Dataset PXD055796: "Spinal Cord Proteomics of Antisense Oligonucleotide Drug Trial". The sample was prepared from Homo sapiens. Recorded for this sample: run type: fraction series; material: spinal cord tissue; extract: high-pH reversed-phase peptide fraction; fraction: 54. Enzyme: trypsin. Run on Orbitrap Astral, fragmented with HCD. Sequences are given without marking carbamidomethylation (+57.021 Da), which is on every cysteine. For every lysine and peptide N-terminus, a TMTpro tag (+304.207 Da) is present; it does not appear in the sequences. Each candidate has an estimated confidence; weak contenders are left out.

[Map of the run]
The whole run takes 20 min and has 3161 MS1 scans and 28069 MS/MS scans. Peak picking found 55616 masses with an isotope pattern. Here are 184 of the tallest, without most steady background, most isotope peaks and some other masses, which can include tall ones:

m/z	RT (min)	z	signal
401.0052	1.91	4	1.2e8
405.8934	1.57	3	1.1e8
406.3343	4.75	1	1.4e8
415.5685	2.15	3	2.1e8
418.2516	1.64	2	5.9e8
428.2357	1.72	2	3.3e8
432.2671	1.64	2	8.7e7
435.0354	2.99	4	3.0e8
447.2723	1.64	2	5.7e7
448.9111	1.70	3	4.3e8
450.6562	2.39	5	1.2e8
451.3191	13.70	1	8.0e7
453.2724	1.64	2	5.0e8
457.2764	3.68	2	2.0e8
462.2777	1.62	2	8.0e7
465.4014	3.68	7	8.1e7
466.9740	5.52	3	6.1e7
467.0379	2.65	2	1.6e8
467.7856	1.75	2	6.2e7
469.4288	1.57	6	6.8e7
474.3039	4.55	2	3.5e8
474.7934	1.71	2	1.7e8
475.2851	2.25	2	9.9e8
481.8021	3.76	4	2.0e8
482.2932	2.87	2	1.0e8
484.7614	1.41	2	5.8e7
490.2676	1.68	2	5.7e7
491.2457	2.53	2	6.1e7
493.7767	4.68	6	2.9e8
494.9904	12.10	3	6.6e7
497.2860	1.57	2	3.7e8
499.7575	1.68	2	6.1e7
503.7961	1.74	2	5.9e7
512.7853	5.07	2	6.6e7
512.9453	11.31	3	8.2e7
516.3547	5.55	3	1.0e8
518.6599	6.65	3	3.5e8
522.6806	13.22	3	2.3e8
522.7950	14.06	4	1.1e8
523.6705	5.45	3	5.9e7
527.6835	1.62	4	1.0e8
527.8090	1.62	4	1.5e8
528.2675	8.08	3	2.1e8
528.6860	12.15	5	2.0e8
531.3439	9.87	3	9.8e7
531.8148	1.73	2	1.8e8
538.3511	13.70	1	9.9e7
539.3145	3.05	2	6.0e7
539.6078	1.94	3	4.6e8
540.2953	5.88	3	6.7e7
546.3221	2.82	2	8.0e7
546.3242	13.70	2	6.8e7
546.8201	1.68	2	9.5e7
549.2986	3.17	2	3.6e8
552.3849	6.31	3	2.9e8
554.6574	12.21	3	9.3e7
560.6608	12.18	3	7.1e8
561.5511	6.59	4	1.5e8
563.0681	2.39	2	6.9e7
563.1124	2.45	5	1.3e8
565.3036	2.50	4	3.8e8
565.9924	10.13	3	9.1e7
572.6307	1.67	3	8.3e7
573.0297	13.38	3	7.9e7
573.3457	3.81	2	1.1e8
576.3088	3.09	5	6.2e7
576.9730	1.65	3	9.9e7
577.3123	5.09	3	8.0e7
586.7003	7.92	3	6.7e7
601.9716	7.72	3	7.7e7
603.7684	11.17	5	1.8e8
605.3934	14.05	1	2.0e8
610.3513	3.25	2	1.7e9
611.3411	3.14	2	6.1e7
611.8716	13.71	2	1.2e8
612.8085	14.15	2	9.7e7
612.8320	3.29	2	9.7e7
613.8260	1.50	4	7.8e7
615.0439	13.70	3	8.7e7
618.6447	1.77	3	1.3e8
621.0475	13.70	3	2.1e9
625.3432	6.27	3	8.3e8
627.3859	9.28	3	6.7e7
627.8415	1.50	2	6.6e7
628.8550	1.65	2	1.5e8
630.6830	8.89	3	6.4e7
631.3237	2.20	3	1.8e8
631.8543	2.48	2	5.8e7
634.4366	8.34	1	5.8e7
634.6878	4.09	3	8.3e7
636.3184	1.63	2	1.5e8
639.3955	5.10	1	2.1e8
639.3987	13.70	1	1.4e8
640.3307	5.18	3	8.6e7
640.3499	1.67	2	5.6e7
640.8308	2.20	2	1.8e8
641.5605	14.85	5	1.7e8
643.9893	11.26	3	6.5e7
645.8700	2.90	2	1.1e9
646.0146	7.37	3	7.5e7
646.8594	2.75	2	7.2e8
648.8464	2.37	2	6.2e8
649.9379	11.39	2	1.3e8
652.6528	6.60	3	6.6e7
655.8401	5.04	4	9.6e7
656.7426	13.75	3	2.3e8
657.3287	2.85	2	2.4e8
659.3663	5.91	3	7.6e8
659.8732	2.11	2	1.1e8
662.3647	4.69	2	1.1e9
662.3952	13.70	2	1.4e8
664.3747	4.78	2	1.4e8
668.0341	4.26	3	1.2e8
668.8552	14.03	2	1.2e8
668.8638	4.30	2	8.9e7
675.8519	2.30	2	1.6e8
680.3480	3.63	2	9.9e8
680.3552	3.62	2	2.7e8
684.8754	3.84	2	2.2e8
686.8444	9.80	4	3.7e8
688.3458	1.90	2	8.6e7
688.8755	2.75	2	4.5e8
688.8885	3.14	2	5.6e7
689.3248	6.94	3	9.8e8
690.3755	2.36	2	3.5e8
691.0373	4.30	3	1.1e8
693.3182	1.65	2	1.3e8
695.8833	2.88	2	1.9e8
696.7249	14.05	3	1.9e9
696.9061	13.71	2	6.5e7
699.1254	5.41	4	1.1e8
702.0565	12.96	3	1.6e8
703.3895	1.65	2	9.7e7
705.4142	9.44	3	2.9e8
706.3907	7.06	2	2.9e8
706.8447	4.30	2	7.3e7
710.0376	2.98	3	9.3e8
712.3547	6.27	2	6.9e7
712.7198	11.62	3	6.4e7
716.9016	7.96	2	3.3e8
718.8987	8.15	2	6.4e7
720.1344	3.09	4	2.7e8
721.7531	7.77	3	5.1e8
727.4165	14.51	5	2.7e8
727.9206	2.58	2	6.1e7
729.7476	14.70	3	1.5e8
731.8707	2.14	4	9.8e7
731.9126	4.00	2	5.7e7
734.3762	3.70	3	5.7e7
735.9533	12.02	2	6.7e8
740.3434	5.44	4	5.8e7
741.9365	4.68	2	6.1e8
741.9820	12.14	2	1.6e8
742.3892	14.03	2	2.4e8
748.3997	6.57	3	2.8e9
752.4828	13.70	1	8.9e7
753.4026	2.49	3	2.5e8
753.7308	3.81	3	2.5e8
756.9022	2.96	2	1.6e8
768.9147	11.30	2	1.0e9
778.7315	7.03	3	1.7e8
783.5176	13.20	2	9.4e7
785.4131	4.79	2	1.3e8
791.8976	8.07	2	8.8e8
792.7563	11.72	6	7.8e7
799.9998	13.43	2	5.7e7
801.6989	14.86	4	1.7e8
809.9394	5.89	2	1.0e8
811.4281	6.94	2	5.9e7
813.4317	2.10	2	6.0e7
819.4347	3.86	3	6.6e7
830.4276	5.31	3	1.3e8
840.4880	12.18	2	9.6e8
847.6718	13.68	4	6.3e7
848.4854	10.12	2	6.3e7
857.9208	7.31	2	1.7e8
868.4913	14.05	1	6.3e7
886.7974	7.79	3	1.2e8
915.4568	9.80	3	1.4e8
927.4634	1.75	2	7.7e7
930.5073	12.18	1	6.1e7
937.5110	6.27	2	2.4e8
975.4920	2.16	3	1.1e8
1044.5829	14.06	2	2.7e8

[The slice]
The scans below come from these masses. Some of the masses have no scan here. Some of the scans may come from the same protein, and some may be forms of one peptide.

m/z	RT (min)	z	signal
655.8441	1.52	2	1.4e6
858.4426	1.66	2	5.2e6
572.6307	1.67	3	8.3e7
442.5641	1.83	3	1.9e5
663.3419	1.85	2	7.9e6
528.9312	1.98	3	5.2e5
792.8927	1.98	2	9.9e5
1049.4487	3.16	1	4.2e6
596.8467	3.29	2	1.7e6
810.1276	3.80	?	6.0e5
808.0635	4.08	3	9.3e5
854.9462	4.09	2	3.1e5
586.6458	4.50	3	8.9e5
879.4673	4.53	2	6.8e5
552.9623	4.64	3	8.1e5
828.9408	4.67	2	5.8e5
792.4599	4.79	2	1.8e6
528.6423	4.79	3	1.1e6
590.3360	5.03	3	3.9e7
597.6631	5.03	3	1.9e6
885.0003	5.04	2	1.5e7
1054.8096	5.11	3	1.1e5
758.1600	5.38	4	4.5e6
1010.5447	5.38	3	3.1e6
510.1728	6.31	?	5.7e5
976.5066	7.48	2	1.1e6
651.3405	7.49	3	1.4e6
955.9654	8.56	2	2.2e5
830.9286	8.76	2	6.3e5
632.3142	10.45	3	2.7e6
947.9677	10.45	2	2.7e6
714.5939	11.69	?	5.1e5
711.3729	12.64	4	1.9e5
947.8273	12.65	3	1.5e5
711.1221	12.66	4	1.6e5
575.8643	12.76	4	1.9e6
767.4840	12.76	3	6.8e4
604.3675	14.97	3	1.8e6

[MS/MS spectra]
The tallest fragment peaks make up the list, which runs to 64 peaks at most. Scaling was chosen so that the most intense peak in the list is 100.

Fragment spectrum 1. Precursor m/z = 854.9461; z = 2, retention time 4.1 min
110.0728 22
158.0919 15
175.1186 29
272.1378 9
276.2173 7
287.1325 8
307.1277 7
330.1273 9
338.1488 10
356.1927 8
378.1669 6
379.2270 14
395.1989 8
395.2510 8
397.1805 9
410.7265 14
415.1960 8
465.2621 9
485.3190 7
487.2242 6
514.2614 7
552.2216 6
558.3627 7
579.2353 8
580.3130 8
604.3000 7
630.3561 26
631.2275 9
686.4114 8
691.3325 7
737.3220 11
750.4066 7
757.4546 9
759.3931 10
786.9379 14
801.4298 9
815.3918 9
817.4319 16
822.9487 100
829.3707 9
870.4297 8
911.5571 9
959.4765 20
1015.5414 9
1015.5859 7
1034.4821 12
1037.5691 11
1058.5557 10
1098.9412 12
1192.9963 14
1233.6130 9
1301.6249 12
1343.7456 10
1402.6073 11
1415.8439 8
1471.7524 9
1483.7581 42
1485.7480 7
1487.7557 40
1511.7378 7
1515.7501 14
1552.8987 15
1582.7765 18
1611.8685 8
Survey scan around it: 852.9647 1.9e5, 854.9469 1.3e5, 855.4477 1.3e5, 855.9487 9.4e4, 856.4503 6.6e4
Explained peaks:
175.12	y1
630.36	y5
759.39	y6
959.48	y8
750.41	b4
158.09	y1-NH3
287.13	y2-NH3
415.20	y3-NH3
514.26	y4-NH3
870.43	y7-H2O
686.41	b4-CH4SO
757.45	b5-CH4SO
1015.54	b7-CH4SO
822.95	prec-CH4SO²⁺
ID: M(+15.99)LGQAEEVVQER [moderate, 80%]; else something unlisted [very low, 20%]
Protein: T-complex protein 1 subunit alpha (TCP1, P17987), if the peptide is right

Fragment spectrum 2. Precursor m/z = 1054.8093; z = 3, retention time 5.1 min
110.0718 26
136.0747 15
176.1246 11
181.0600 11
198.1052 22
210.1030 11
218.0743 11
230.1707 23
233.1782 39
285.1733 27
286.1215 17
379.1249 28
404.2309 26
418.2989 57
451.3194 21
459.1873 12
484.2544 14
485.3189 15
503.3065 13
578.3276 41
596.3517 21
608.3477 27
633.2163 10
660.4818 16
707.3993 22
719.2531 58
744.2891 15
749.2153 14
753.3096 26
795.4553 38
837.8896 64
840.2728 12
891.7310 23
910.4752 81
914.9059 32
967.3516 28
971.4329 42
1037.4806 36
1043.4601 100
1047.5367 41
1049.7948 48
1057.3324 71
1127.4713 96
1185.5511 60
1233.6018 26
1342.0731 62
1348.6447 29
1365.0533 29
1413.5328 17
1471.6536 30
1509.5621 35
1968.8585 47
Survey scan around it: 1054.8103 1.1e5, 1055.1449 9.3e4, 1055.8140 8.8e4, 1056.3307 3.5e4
Explained peaks:
451.32	y1
795.46	y4
910.48	y5
1047.54	y6
1233.60	y7
1348.64	y8
418.30	b1
578.33	b2
1037.48	b7
837.89	y11-NH3²⁺
110.07	imm(H)
ID: LCGACGNFDGDQTNDWHDSQEK [high, 90%]
Protein: IgGFc-binding protein (FCGBP, Q9Y6R7)

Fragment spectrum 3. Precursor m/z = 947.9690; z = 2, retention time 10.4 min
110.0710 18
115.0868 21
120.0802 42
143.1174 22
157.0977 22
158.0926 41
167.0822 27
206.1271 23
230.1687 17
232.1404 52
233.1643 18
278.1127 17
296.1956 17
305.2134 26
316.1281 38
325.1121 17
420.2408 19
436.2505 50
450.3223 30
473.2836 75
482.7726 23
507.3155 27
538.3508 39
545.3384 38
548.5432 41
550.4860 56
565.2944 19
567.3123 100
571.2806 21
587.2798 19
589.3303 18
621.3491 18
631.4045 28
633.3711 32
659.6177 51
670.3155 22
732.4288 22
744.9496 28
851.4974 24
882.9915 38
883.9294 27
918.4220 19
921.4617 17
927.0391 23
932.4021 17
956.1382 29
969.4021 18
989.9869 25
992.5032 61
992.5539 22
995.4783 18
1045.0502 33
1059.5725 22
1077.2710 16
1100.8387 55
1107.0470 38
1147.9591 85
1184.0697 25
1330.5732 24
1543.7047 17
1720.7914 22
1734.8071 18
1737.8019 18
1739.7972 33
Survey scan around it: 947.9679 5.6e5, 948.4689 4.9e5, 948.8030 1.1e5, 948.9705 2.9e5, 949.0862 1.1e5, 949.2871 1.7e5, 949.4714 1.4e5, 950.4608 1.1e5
Explained peaks:
232.14	y2
473.28	y4
436.25	b1
565.29	b2
921.46	b5
992.50	b6
1720.79	b12
158.09	y1-NH3
571.28	y5-NH3
305.21	intact tag
ID: MELNEAWEDLQGR [very high, 99%]
Protein: Spectrin alpha chain, erythrocytic 1 (SPTA1, P02549)

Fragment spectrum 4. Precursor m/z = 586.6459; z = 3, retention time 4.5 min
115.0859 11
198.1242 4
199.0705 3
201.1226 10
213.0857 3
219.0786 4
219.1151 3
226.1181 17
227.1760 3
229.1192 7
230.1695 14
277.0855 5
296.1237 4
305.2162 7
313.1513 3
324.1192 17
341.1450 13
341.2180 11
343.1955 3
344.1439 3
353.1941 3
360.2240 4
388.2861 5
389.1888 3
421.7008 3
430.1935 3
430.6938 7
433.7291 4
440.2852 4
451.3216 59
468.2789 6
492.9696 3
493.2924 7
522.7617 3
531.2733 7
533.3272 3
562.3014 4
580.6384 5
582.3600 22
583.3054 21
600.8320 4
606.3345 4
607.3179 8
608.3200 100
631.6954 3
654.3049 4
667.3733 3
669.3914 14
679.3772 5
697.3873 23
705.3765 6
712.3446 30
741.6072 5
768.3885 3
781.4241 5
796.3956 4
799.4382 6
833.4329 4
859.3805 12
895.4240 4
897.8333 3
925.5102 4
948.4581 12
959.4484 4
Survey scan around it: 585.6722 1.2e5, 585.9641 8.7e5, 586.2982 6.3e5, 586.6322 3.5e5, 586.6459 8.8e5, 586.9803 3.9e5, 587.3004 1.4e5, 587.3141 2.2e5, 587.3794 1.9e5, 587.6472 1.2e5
Explained peaks:
451.32	y1
582.36	y2
697.39	y3
493.29	b2
608.32	b3
705.38	b4
833.43	b5
948.46	b6
679.38	y3-H2O
580.64	prec-H2O³⁺
198.12	internal PQ-CO
201.12	internal DL-CO
213.09	internal DP
226.12	internal PQ
229.12	internal DL
341.15	internal DPQ
344.14	internal DLD
305.22	intact tag
ID: TSDPQDLDMK [very high, 99%]
Protein: Paralemmin-1 (PALM, O75781)

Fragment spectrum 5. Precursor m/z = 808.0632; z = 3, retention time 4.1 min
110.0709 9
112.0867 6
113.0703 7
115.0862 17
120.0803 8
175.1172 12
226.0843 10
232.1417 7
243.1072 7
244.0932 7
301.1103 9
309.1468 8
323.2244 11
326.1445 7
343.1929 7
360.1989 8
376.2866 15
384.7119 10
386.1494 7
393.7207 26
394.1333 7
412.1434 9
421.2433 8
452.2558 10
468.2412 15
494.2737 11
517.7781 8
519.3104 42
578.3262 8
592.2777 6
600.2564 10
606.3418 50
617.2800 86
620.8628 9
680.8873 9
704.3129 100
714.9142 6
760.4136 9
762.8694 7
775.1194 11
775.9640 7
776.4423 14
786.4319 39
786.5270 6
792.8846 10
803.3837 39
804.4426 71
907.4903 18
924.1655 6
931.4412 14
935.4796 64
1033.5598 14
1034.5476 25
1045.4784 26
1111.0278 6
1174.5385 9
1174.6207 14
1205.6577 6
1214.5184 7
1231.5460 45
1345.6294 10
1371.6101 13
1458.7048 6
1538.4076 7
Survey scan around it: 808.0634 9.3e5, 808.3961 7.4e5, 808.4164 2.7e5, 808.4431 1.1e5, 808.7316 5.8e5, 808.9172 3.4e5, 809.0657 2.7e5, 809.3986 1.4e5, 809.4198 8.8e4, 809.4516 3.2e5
Explained peaks:
175.12	y1
232.14	y2
360.20	y3
617.28	y5
309.15	y5²⁺
704.31	y6
803.38	y7
931.44	y8
1045.48	y9
1174.54	y10
1231.55	y11
519.31	b2
606.34	b3
804.44	b5
935.48	b6
1034.55	b7
600.26	y5-NH3
1214.52	y11-NH3
786.43	b5-H2O
376.29	a1
776.44	a5
907.49	a6
226.08	internal EN-H2O
243.11	internal NQ
244.09	internal EN
386.15	internal PCQ
112.09	imm(R-NH3)
ID: VDSPTMVRGENQVSPCQGR selected as M+1 [moderate, 80%]; else VDSPTMVRGEN(+0.98)QVSPCQGR [very low, 10%]
The 1 Da shift has two readings: isotope or deamidation.
Protein: Urea transporter 1 (SLC14A1, Q13336)

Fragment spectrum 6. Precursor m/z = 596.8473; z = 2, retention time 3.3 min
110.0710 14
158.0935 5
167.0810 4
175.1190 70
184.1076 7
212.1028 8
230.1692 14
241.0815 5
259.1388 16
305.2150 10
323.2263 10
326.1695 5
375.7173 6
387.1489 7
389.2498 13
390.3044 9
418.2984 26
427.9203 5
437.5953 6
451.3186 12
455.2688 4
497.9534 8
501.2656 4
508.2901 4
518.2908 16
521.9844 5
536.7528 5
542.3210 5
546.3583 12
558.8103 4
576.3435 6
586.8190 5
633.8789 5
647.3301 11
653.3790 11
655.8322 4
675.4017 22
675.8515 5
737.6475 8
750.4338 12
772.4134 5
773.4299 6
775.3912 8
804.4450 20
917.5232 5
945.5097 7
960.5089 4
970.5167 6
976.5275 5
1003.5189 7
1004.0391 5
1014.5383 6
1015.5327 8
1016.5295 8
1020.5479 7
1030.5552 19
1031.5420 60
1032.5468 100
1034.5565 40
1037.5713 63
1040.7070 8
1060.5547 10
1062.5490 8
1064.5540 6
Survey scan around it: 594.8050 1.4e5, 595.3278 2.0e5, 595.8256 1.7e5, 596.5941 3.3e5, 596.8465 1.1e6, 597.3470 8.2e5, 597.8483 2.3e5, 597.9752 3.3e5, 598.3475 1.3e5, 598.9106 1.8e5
Explained peaks:
175.12	y1
389.25	y3
518.29	y4
647.33	y5
775.39	y6
418.30	b1
546.36	b2
675.40	b3
804.45	b4
917.52	b5
158.09	y1-NH3
259.14	y2-NH3
501.27	y4-NH3
390.30	a1
387.15	internal QEE
305.22	intact tag
ID: IQEELTR [low, 60%]; else LQEELTR [very low, 30%]
These differ only by I and L, which have the same mass.
Protein: Kinesin heavy chain isoform 5C (KIF5C, O60282) (or a close relative)

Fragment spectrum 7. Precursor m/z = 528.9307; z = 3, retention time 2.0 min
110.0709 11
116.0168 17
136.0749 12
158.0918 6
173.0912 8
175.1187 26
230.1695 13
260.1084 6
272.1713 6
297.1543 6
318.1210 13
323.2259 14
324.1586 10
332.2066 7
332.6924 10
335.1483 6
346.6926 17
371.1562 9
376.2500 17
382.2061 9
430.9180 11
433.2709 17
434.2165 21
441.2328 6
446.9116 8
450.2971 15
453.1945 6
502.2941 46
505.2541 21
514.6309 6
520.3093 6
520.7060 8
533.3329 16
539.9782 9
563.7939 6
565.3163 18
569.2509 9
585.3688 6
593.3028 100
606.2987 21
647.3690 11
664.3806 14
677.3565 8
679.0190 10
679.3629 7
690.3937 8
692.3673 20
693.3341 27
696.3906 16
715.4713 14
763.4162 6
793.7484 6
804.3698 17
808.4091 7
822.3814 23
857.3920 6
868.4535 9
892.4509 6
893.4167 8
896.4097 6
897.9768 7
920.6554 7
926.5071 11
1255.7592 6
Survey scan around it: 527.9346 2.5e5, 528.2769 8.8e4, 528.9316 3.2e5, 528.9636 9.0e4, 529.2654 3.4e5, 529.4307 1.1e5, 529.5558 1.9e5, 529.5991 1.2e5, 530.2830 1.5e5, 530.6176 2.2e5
Explained peaks:
175.12	y1
335.15	y2
434.22	y3
505.25	y4
606.30	y5
693.33	y6
822.38	y7
893.42	y8
376.25	b1
433.27	b2
593.30	b3
692.37	b4
763.42	b5
892.45	b6
158.09	y1-NH3
318.12	y2-NH3
804.37	y7-H2O
565.32	a3
664.38	a4
173.09	internal TA
260.11	internal CV
ID: AGCVAESTAVCR [very high, 99%]
Protein: IgGFc-binding protein (FCGBP, Q9Y6R7)

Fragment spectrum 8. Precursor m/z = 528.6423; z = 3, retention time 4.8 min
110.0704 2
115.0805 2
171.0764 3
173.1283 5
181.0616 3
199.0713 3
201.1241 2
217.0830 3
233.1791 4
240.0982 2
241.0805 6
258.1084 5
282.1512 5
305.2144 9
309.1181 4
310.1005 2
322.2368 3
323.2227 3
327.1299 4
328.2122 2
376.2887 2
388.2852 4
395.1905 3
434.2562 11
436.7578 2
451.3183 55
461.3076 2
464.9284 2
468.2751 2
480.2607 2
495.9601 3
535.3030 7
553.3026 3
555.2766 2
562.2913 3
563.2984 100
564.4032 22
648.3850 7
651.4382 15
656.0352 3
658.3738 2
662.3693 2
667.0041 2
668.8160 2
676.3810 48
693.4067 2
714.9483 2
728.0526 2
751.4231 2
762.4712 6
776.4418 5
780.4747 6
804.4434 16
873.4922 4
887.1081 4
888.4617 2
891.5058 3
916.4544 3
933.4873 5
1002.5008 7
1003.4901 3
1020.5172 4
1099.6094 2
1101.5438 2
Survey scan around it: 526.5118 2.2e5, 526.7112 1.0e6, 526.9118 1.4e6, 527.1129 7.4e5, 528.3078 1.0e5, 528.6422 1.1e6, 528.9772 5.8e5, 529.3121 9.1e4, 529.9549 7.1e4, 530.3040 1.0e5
Explained peaks:
451.32	y1
564.40	y2
651.44	y3
780.47	y4
434.26	b1
563.30	b2
676.38	b3
804.44	b4
933.49	b5
1020.52	b6
762.47	y4-H2O
891.51	y5-NH3
658.37	b3-H2O
916.45	b5-NH3
1002.50	b6-H2O
1003.49	b6-NH3
535.30	a2
648.39	a3
776.44	a4
173.13	internal SL-CO
199.07	internal ES-H2O
201.12	internal SL
217.08	internal ES
240.10	internal QE-H2O
258.11	internal QE
305.21	intact tag
ID: EEIQESLK [very high, 99%]
Protein: Nestin (NES, P48681)

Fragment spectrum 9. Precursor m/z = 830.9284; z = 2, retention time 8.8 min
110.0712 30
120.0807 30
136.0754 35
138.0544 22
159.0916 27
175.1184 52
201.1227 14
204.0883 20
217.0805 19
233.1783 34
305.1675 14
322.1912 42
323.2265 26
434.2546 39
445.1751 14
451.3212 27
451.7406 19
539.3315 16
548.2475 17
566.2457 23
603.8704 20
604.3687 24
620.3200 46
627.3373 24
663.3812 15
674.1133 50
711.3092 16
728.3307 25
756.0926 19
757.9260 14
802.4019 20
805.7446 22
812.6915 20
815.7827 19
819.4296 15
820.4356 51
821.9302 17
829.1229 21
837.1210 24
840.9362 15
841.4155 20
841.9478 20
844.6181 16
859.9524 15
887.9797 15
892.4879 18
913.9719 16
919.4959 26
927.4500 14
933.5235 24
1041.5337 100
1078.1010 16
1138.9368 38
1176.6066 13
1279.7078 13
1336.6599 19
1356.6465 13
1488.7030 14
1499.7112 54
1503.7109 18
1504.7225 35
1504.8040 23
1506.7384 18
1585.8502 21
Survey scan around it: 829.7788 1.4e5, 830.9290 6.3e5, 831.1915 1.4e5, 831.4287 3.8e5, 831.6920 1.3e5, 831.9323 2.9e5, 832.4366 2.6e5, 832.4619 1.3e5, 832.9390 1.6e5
Explained peaks:
175.12	y1
322.19	y2
728.33	y5
841.42	y6
1041.53	y8
434.25	b1
620.32	b3
820.44	b5
933.52	b6
548.25	y4-NH3
711.31	y5-NH3
821.93	prec-H2O²⁺
120.08	imm(F)
136.08	imm(Y)
ID: EADLSLYNEFR [very high, 99%]
Protein: Rab-3A-interacting protein (RAB3IP, Q96QF0)

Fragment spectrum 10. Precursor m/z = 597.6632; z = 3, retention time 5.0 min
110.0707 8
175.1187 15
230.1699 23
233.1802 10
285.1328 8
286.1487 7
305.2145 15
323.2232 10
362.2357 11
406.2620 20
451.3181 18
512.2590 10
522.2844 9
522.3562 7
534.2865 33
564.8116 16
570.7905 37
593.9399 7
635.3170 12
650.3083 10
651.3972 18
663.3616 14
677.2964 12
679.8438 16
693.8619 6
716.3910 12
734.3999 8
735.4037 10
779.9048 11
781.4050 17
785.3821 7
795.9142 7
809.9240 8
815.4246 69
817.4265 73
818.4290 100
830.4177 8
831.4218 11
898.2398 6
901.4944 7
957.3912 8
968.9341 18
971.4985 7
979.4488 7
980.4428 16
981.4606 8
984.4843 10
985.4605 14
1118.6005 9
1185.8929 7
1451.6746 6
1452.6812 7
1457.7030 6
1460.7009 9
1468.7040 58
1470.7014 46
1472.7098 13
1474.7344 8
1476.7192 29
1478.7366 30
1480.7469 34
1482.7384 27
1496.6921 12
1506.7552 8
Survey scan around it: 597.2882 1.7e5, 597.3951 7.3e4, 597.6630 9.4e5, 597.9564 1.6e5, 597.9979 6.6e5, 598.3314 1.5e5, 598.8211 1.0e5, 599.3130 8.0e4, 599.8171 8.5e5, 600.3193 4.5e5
Explained peaks:
451.32	y1
522.36	y2
651.40	y3
901.49	y5
564.81	y8²⁺
406.26	b1
663.36	b4
305.21	intact tag
ID: TGAEGAVLDEAK, carrying a sodium ion in place of a proton (+21.982 Da) at an undetermined site [low, 40%]; else something unlisted [low, 60%]
Protein: Kinesin heavy chain isoform 5C (KIF5C, O60282) (or a close relative), if the peptide is right

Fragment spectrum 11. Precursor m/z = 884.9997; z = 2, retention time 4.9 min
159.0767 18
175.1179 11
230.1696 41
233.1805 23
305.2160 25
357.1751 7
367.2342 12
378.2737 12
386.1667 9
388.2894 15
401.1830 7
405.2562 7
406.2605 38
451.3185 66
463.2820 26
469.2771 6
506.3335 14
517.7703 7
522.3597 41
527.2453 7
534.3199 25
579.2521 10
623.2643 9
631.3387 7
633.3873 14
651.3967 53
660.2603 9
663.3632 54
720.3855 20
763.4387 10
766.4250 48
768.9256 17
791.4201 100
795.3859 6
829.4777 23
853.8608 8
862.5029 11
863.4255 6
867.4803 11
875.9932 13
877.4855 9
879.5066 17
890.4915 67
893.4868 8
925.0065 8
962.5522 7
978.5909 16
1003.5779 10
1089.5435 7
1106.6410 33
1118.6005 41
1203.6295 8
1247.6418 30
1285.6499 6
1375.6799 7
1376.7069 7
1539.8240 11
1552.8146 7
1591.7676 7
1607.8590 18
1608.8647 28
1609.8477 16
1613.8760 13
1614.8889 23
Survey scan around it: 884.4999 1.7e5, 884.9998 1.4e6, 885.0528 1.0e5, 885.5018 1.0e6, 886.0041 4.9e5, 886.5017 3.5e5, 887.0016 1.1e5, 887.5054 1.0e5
Explained peaks:
451.32	y1
522.36	y2
651.40	y3
766.43	y4
879.51	y5
978.59	y6
1106.64	y8
406.26	b1
463.28	b2
534.32	b3
663.36	b4
720.39	b5
791.42	b6
890.49	b7
1003.58	b8
1118.60	b9
1247.64	b10
633.39	y3-H2O
378.27	a1
506.33	a3
875.99	prec-H2O²⁺
357.18	internal EGAV
305.22	intact tag
ID: TGAEGAVLDEAK [very high, 99%]
Protein: Kinesin heavy chain isoform 5C (KIF5C, O60282) (or a close relative)

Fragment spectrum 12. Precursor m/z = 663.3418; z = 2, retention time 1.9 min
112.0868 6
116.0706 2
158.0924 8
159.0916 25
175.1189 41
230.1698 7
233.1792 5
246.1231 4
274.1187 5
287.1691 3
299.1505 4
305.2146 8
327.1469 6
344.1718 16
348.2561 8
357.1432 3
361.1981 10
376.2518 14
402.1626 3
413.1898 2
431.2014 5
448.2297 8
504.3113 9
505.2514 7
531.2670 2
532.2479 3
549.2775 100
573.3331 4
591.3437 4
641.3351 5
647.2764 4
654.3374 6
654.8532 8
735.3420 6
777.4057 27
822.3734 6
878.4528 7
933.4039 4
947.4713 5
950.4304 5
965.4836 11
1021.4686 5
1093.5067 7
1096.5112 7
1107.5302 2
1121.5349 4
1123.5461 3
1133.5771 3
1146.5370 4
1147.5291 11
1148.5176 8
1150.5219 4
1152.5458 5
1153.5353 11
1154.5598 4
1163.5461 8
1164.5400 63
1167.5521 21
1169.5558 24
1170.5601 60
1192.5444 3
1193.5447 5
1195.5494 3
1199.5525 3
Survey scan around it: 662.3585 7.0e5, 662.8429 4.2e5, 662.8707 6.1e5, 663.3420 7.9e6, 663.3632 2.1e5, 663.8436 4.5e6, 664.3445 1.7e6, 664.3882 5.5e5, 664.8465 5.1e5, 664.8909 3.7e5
Explained peaks:
175.12	y1
361.20	y2
448.23	y3
549.28	y4
735.34	y6
822.37	y7
950.43	y8
376.25	b1
504.31	b2
591.34	b3
777.41	b5
878.45	b6
965.48	b7
158.09	y1-NH3
344.17	y2-NH3
431.20	y3-NH3
531.27	y4-H2O
532.25	y4-NH3
647.28	y5-NH3
933.40	y8-NH3
573.33	b3-H2O
947.47	b7-H2O
348.26	a1
654.34	prec-H2O²⁺
246.12	internal SW-CO
274.12	internal SW
402.16	internal QSAD
112.09	imm(R-NH3)
159.09	imm(W)
305.21	intact tag
ID: AQSADTSWR [very high, 99%]
Protein: Nestin (NES, P48681)

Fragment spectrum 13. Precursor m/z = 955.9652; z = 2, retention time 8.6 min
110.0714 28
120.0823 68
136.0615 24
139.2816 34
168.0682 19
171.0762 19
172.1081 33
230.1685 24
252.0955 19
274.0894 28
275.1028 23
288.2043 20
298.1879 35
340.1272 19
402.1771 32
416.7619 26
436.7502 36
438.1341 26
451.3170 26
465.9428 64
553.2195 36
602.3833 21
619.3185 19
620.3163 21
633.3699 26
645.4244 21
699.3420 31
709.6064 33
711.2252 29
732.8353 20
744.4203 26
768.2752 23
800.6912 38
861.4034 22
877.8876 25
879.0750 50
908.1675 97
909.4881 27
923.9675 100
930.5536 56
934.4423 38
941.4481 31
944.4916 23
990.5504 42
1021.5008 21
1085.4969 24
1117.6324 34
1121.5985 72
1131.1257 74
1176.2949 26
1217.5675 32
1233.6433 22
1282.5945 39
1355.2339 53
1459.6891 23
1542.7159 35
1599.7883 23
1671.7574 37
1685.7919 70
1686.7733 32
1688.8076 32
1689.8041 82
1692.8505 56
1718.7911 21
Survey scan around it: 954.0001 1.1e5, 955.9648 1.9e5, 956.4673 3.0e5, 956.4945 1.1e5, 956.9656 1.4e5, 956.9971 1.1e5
Explained peaks:
1217.57	y10
1459.69	y12
699.34	y6-H2O
1085.50	y9-H2O
744.42	b4-CH4SO
1718.79	b12-H2O
923.97	prec-CH4SO²⁺
ID: M(+15.99)ELNEAWEDLQGR [low, 60%]; else something unlisted [low, 40%]
Protein: Spectrin alpha chain, erythrocytic 1 (SPTA1, P02549), if the peptide is right

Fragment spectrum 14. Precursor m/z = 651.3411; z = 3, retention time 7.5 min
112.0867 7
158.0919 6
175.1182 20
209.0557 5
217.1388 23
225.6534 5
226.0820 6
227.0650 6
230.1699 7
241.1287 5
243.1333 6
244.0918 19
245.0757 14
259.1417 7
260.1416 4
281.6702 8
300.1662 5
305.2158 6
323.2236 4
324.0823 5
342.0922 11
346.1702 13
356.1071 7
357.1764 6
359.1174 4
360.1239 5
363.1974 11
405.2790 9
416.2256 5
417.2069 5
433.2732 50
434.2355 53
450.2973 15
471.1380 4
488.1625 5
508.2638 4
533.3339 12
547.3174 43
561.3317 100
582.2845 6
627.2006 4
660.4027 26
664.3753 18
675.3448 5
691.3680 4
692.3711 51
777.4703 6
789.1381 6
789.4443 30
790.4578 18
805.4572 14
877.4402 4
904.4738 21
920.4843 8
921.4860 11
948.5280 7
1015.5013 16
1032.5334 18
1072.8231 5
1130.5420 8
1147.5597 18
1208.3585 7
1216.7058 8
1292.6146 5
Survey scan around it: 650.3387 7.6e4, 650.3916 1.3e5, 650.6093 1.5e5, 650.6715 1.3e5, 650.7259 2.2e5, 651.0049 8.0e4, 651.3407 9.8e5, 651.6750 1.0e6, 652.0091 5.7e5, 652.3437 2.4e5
Explained peaks:
175.12	y1
363.20	y3
434.24	y4
547.32	y5
660.40	y6
789.44	y7
904.47	y8
1032.53	y9
1147.56	y10
433.27	b1
561.33	b2
692.37	b3
805.46	b4
920.48	b5
1292.61	b8
158.09	y1-NH3
259.14	y2-NH3
346.17	y3-NH3
416.23	y4-H2O
417.21	y4-NH3
1015.50	y9-NH3
1130.54	y10-NH3
675.34	b3-NH3
405.28	a1
533.33	a2
664.38	a3
227.07	internal DE-H2O
243.13	internal EL
244.09	internal DQ
245.08	internal DE
357.18	internal LDQ
359.12	internal DQD
488.16	internal DQDE
112.09	imm(R-NH3)
305.22	intact tag
ID: QQMLDQDELLASTR [very high, 99%]
Protein: Kinesin heavy chain isoform 5C (KIF5C, O60282)

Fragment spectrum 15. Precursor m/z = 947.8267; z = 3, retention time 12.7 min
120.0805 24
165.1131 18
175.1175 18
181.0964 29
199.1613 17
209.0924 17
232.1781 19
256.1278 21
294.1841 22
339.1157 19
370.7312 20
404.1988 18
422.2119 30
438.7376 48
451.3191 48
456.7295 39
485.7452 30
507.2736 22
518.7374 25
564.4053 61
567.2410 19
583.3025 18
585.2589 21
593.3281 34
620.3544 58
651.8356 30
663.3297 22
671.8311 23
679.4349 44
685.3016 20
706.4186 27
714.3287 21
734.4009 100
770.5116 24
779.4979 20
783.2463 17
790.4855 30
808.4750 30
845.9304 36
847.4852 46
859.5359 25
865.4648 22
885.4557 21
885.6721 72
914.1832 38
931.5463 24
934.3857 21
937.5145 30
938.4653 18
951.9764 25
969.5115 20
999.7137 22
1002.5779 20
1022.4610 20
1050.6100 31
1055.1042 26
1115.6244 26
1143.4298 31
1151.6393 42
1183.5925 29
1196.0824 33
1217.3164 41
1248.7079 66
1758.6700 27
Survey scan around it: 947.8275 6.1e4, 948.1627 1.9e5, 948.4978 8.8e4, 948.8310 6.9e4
Explained peaks:
451.32	y1
564.41	y2
679.43	y3
808.48	y4
937.51	y5
1050.61	y6
1151.64	y7
1248.71	y8
507.27	b2
620.35	b3
734.40	b4
847.49	b5
685.30	internal PTLEED
ID: DSLNIVMDQGDTPTLEEDLK [very high, 99%]
Protein: Triacylglycerol hydrolase DDHD2 (DDHD2, O94830)

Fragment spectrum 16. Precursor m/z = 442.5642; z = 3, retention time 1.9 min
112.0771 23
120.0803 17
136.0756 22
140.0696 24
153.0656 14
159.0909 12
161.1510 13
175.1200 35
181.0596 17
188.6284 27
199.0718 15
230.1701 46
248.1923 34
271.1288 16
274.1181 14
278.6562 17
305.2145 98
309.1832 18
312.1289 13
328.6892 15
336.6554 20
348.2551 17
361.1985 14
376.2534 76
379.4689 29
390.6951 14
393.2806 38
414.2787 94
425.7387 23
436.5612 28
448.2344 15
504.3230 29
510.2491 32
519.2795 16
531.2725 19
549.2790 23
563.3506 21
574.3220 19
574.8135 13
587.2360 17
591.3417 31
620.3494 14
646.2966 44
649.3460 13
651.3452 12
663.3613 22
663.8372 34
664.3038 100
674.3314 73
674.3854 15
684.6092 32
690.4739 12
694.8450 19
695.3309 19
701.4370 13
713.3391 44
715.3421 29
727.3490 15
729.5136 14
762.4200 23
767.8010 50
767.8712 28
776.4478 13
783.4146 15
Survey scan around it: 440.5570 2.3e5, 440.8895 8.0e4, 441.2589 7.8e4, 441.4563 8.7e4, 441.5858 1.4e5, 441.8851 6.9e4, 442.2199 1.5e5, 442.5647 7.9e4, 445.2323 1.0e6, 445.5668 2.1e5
Same neutral mass as scan 12, in a different charge state and at about the same time. Shared peaks include scan 12's b1, b3, y1, y2, y3 and y4.
Explained peaks:
175.12	y1
361.20	y2
448.23	y3
549.28	y4
664.30	y5
376.25	b1
591.34	b3
531.27	y4-H2O
646.30	y5-H2O
574.32	b3-NH3
348.26	a1
563.35	a3
436.56	prec-H2O³⁺
159.09	imm(W)
305.21	intact tag
ID: AQSADTSWR [very high, 99%]
Protein: Nestin (NES, P48681)

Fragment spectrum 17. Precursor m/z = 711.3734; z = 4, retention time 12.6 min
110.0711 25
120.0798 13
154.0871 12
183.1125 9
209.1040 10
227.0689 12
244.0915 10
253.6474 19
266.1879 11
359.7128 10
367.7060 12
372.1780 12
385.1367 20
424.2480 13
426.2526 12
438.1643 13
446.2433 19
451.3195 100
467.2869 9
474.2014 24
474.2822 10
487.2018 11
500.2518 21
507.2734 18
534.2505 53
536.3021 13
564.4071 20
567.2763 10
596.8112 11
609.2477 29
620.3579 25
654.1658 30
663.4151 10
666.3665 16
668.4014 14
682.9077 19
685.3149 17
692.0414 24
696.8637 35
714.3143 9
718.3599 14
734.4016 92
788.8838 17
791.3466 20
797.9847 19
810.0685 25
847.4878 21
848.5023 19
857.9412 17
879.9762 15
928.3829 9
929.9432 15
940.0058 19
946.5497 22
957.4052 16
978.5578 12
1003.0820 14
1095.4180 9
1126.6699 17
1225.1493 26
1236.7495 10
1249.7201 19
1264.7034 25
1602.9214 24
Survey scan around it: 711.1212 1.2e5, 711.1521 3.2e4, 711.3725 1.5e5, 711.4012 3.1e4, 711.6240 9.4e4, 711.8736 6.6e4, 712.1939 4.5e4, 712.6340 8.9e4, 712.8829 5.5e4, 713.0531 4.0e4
Explained peaks:
451.32	y1
564.41	y2
507.27	b2
620.36	b3
734.40	b4
847.49	b5
946.55	b6
666.37	y9-H2O²⁺
372.18	internal LEE
474.20	internal VMDQ
487.20	internal LEED
ID: DSLNIVMDQGDTPTLEEDLK selected as M+1 [high, 90%]
Protein: Triacylglycerol hydrolase DDHD2 (DDHD2, O94830)

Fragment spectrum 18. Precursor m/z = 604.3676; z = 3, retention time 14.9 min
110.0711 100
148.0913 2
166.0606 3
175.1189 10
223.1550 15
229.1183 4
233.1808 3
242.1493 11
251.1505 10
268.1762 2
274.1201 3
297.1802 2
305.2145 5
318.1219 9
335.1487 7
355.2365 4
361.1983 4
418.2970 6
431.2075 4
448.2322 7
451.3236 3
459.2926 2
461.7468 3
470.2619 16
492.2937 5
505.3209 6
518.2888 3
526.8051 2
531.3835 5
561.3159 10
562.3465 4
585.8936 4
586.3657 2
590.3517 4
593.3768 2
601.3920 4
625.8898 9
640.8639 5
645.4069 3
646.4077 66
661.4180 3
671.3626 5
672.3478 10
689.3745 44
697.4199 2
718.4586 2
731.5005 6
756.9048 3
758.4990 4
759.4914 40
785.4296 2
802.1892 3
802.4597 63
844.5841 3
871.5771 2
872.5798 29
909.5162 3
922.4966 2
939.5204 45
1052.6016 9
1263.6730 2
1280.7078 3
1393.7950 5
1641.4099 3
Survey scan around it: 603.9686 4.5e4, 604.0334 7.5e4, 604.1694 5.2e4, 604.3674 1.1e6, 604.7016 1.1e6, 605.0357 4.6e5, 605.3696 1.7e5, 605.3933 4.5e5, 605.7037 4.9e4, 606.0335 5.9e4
Explained peaks:
175.12	y1
335.15	y2
448.23	y3
561.32	y4
689.37	y5
802.46	y6
939.52	y7
470.26	y7²⁺
1052.60	y8
526.81	y8²⁺
1280.71	y10
640.86	y10²⁺
1393.80	y11
418.30	b1
531.38	b2
646.41	b3
759.49	b4
872.58	b5
505.32	b6²⁺
625.89	b8²⁺
318.12	y2-NH3
431.21	y3-NH3
672.35	y5-NH3
785.43	y6-NH3
922.50	y7-NH3
461.75	y7-NH3²⁺
518.29	y8-NH3²⁺
731.50	a4
844.58	a5
223.16	internal LH-CO
229.12	internal LD
242.15	internal LQ
251.15	internal LH
274.12	internal IC
492.29	internal LHLQ
110.07	imm(H)
305.21	intact tag
ID: LLDLLHLQLICR [very high, 99%]
Protein: Spectrin alpha chain, erythrocytic 1 (SPTA1, P02549)

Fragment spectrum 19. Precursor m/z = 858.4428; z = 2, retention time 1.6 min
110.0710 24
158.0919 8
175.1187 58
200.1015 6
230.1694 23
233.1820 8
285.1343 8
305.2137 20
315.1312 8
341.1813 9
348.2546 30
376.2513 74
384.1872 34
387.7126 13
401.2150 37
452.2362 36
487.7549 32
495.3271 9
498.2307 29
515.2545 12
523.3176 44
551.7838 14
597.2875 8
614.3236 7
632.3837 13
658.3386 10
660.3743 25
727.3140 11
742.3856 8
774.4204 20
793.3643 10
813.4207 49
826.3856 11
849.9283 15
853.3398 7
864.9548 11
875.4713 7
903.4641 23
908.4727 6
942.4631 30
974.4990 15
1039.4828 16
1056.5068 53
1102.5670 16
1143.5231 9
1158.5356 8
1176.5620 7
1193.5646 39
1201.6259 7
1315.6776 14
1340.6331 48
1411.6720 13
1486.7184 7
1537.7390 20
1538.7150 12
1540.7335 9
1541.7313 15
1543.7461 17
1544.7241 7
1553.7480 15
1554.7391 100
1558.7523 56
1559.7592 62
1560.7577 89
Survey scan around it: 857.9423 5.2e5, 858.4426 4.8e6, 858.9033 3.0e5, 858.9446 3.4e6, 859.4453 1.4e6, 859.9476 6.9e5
Explained peaks:
175.12	y1
401.22	y3
515.25	y4
614.32	y5
742.39	y6
813.42	y7
942.46	y8
1056.51	y9
1193.56	y10
597.29	y10²⁺
1340.63	y11
376.25	b1
523.32	b2
660.37	b3
774.42	b4
903.46	b5
974.50	b6
487.75	b6²⁺
1102.57	b7
551.78	b7²⁺
1201.63	b8
1315.68	b9
658.34	b9²⁺
158.09	y1-NH3
384.19	y3-NH3
498.23	y4-NH3
1039.48	y9-NH3
348.25	a1
495.33	a2
632.38	a3
875.47	a5
849.93	prec-NH3²⁺
200.10	internal AQ
285.13	internal FH
315.13	internal NEA
110.07	imm(H)
305.21	intact tag
ID: AFHNEAQVNPER [very high, 99%]
Protein: T-complex protein 1 subunit alpha (TCP1, P17987)

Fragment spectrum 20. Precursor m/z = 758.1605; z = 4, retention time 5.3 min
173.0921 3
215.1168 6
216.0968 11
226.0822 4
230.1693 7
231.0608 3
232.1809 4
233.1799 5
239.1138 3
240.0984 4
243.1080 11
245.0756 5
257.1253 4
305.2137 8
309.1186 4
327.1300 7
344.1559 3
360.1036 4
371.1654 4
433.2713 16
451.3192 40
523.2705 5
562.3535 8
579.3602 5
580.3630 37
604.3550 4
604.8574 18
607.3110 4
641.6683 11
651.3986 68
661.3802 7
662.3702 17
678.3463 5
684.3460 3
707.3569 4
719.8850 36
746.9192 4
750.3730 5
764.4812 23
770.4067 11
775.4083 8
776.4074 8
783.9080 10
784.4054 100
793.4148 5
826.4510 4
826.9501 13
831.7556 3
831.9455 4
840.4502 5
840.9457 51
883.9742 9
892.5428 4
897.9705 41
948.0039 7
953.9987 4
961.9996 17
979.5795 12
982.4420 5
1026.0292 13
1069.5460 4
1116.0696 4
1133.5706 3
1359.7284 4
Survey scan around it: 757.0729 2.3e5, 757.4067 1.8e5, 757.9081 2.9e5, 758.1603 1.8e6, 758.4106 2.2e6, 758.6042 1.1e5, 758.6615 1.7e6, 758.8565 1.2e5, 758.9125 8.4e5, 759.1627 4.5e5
Explained peaks:
451.32	y1
580.36	y2
651.40	y3
764.48	y4
892.54	y5
979.58	y6
433.27	b1
661.38	b3
776.41	b4
604.86	b5²⁺
662.37	b6²⁺
719.89	b7²⁺
784.41	b8²⁺
840.95	b9²⁺
897.97	b10²⁺
962.00	b11²⁺
1026.03	b12²⁺
1069.55	b13²⁺
1133.57	b14²⁺
562.35	y2-H2O
775.41	b8-H2O²⁺
831.95	b9-H2O²⁺
216.10	internal QS
231.06	internal DD
243.11	internal NQ
245.08	internal DE
257.13	internal QQ
344.16	internal QQS
360.10	internal DDE
371.17	internal NQQ
305.21	intact tag
ID: QLDDKDDEINQQSQLAEK [very high, 99%]
Protein: Kinesin heavy chain isoform 5C (KIF5C, O60282)

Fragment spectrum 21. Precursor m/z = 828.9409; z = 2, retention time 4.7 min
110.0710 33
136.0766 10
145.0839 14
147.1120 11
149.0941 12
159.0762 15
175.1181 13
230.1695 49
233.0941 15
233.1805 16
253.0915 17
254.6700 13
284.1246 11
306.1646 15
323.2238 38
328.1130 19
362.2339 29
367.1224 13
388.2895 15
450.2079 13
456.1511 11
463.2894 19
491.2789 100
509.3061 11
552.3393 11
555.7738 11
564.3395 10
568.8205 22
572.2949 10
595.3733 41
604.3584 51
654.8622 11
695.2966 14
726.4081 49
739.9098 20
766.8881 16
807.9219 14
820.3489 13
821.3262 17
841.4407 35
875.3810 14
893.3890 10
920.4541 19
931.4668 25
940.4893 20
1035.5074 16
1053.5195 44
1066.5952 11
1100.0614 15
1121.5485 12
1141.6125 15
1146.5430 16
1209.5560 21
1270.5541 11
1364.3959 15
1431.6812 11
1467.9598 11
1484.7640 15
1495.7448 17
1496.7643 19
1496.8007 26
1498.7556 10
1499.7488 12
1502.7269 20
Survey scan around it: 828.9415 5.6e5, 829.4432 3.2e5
Explained peaks:
595.37	y3
726.41	y4
841.44	y5
1053.52	y7
362.23	b1
491.28	b2
604.36	b3
931.47	b6
1035.51	y7-H2O
463.29	a2
328.11	internal PDD
ID: GEIPDDMGSK [very high, 99%]
Protein: Disks large homolog 1 (DLG1, Q12959)

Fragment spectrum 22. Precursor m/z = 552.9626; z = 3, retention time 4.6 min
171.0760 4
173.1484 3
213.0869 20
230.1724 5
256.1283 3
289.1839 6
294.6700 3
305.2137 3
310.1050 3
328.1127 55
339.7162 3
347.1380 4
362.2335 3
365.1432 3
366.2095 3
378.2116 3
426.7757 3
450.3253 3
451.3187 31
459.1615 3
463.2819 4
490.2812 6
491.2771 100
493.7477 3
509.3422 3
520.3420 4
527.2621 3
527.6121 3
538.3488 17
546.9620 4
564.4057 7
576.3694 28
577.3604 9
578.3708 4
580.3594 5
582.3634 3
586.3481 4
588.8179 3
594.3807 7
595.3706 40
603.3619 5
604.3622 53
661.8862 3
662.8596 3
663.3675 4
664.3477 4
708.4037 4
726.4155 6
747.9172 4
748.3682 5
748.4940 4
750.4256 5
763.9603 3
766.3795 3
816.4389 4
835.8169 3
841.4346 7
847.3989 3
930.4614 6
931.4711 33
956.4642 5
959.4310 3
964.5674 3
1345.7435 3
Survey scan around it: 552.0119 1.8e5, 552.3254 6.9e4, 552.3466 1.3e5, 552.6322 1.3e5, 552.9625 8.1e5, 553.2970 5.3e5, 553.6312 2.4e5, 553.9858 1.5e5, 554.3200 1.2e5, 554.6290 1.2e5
The same neutral mass as scan 21, in a different charge state and at about the same time. Recurring here: that scan's b1, b2, b3, b6, y3, y4 and y5.
Explained peaks:
451.32	y1
538.35	y2
595.37	y3
726.42	y4
841.43	y5
956.46	y6
527.26	y7²⁺
362.23	b1
491.28	b2
604.36	b3
816.44	b5
931.47	b6
520.34	y2-H2O
577.36	y3-H2O
289.18	y3-H2O²⁺
708.40	y4-H2O
586.35	b3-H2O
463.28	a2
576.37	a3
546.96	prec-H2O³⁺
213.09	internal PD
328.11	internal PDD
305.21	intact tag
ID: GEIPDDMGSK [very high, 99%]
Protein: Disks large homolog 1 (DLG1, Q12959)

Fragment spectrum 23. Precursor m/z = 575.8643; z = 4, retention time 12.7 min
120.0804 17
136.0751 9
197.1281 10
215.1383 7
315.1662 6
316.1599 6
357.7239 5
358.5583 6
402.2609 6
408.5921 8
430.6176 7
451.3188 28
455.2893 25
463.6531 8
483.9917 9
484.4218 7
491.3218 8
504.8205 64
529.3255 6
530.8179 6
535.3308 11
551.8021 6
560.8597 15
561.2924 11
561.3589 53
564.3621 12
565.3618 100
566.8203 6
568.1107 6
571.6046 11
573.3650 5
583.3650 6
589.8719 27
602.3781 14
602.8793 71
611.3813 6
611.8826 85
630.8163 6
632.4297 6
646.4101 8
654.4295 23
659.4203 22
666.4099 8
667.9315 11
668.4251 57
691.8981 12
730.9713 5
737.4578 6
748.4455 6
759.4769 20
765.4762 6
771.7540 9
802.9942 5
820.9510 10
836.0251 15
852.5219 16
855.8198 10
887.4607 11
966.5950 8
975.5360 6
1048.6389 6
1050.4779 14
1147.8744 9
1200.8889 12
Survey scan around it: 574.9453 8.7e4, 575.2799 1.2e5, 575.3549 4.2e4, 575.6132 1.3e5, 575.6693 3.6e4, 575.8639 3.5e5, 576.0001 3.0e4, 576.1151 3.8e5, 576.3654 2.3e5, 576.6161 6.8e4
Explained peaks:
451.32	y1
565.36	y2
765.48	y4
852.52	y5
455.29	b3²⁺
504.82	b4²⁺
561.36	b5²⁺
611.88	b6²⁺
668.43	b7²⁺
748.45	y4-NH3
602.88	b6-H2O²⁺
659.42	b7-H2O²⁺
759.48	b9-H2O²⁺
802.99	b10-H2O²⁺
571.60	prec-NH3⁴⁺
197.13	internal LT-H2O
215.14	internal LT
315.17	internal SIN
ID: KGDVLTLLSSINK [very high, 99%]
Protein: Spectrin alpha chain, erythrocytic 1 (SPTA1, P02549)

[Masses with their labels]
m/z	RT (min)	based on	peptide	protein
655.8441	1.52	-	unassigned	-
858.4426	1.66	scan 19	AFHNEAQVNPER	TCP1
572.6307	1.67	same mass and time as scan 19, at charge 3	AFHNEAQVNPER	TCP1
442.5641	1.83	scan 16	AQSADTSWR	NES
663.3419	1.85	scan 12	AQSADTSWR	NES
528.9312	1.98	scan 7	AGCVAESTAVCR	FCGBP
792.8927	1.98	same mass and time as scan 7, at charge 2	AGCVAESTAVCR	FCGBP
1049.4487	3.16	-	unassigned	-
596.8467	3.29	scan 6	IQEELTR (I or L uncertain)	KIF5C (or a close relative)
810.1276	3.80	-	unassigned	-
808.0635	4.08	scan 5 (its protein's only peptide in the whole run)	VDSPTMVRGENQVSPCQGR selected as M+1 (uncertain)	SLC14A1 (rests on one peptide)
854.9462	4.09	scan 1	M(+15.99)LGQAEEVVQER (uncertain)	TCP1, if the peptide is right
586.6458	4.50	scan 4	TSDPQDLDMK	PALM
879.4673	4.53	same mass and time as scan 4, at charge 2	TSDPQDLDMK	PALM
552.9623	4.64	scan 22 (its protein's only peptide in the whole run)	GEIPDDMGSK	DLG1 (rests on one peptide)
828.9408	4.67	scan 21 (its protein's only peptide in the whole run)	GEIPDDMGSK	DLG1 (rests on one peptide)
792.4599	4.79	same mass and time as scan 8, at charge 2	EEIQESLK	NES
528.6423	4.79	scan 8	EEIQESLK	NES
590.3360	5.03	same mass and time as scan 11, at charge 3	TGAEGAVLDEAK	KIF5C (or a close relative)
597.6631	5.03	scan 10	TGAEGAVLDEAK, carrying a sodium ion in place of a proton (+21.982 Da) at an undetermined site (only a guess)	KIF5C (or a close relative), if the peptide is right
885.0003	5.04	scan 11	TGAEGAVLDEAK	KIF5C (or a close relative)
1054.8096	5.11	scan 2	LCGACGNFDGDQTNDWHDSQEK	FCGBP
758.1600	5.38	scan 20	QLDDKDDEINQQSQLAEK	KIF5C
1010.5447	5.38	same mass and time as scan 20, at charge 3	QLDDKDDEINQQSQLAEK	KIF5C
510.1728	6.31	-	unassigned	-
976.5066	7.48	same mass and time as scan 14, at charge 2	QQMLDQDELLASTR	KIF5C
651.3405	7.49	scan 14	QQMLDQDELLASTR	KIF5C
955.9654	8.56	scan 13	M(+15.99)ELNEAWEDLQGR (uncertain)	SPTA1, if the peptide is right
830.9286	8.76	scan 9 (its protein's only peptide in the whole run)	EADLSLYNEFR	RAB3IP (rests on one peptide)
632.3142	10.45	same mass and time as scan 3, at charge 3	MELNEAWEDLQGR	SPTA1
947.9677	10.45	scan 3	MELNEAWEDLQGR	SPTA1
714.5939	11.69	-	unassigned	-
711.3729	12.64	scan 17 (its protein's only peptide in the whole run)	DSLNIVMDQGDTPTLEEDLK selected as M+1	DDHD2 (rests on one peptide)
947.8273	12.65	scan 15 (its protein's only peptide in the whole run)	DSLNIVMDQGDTPTLEEDLK	DDHD2 (rests on one peptide)
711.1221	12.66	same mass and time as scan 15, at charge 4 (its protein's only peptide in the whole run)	DSLNIVMDQGDTPTLEEDLK	DDHD2 (rests on one peptide)
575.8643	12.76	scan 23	KGDVLTLLSSINK	SPTA1
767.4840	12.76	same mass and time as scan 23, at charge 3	KGDVLTLLSSINK	SPTA1
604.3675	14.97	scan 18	LLDLLHLQLICR	SPTA1

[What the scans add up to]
- Scans 2 and 7: 2 peptides of IgGFc-binding protein (FCGBP, Q9Y6R7). These scans cover residues 462-473 and 5368-5389 of its 5405 residues.
- Scans 3, 18 and 23: 3 peptides of Spectrin alpha chain, erythrocytic 1 (SPTA1, P02549). These scans cover residues 789-800, 1000-1012 and 1265-1277 of its 2419 residues. Scan 13 may belong here too.
- Scans 6, 11, 14 and 20: 4 peptides of Kinesin heavy chain isoform 5C (KIF5C, O60282). These scans cover residues 242-253, 427-444, 447-460 and 466-472 of its 957 residues. 2 of the peptides could also come from a close relative. Scan 10 may belong here too.
- Scans 8, 12 and 16: 2 peptides of Nestin (NES, P48681). These scans cover residues 45-53 and 551-558 of its 1621 residues.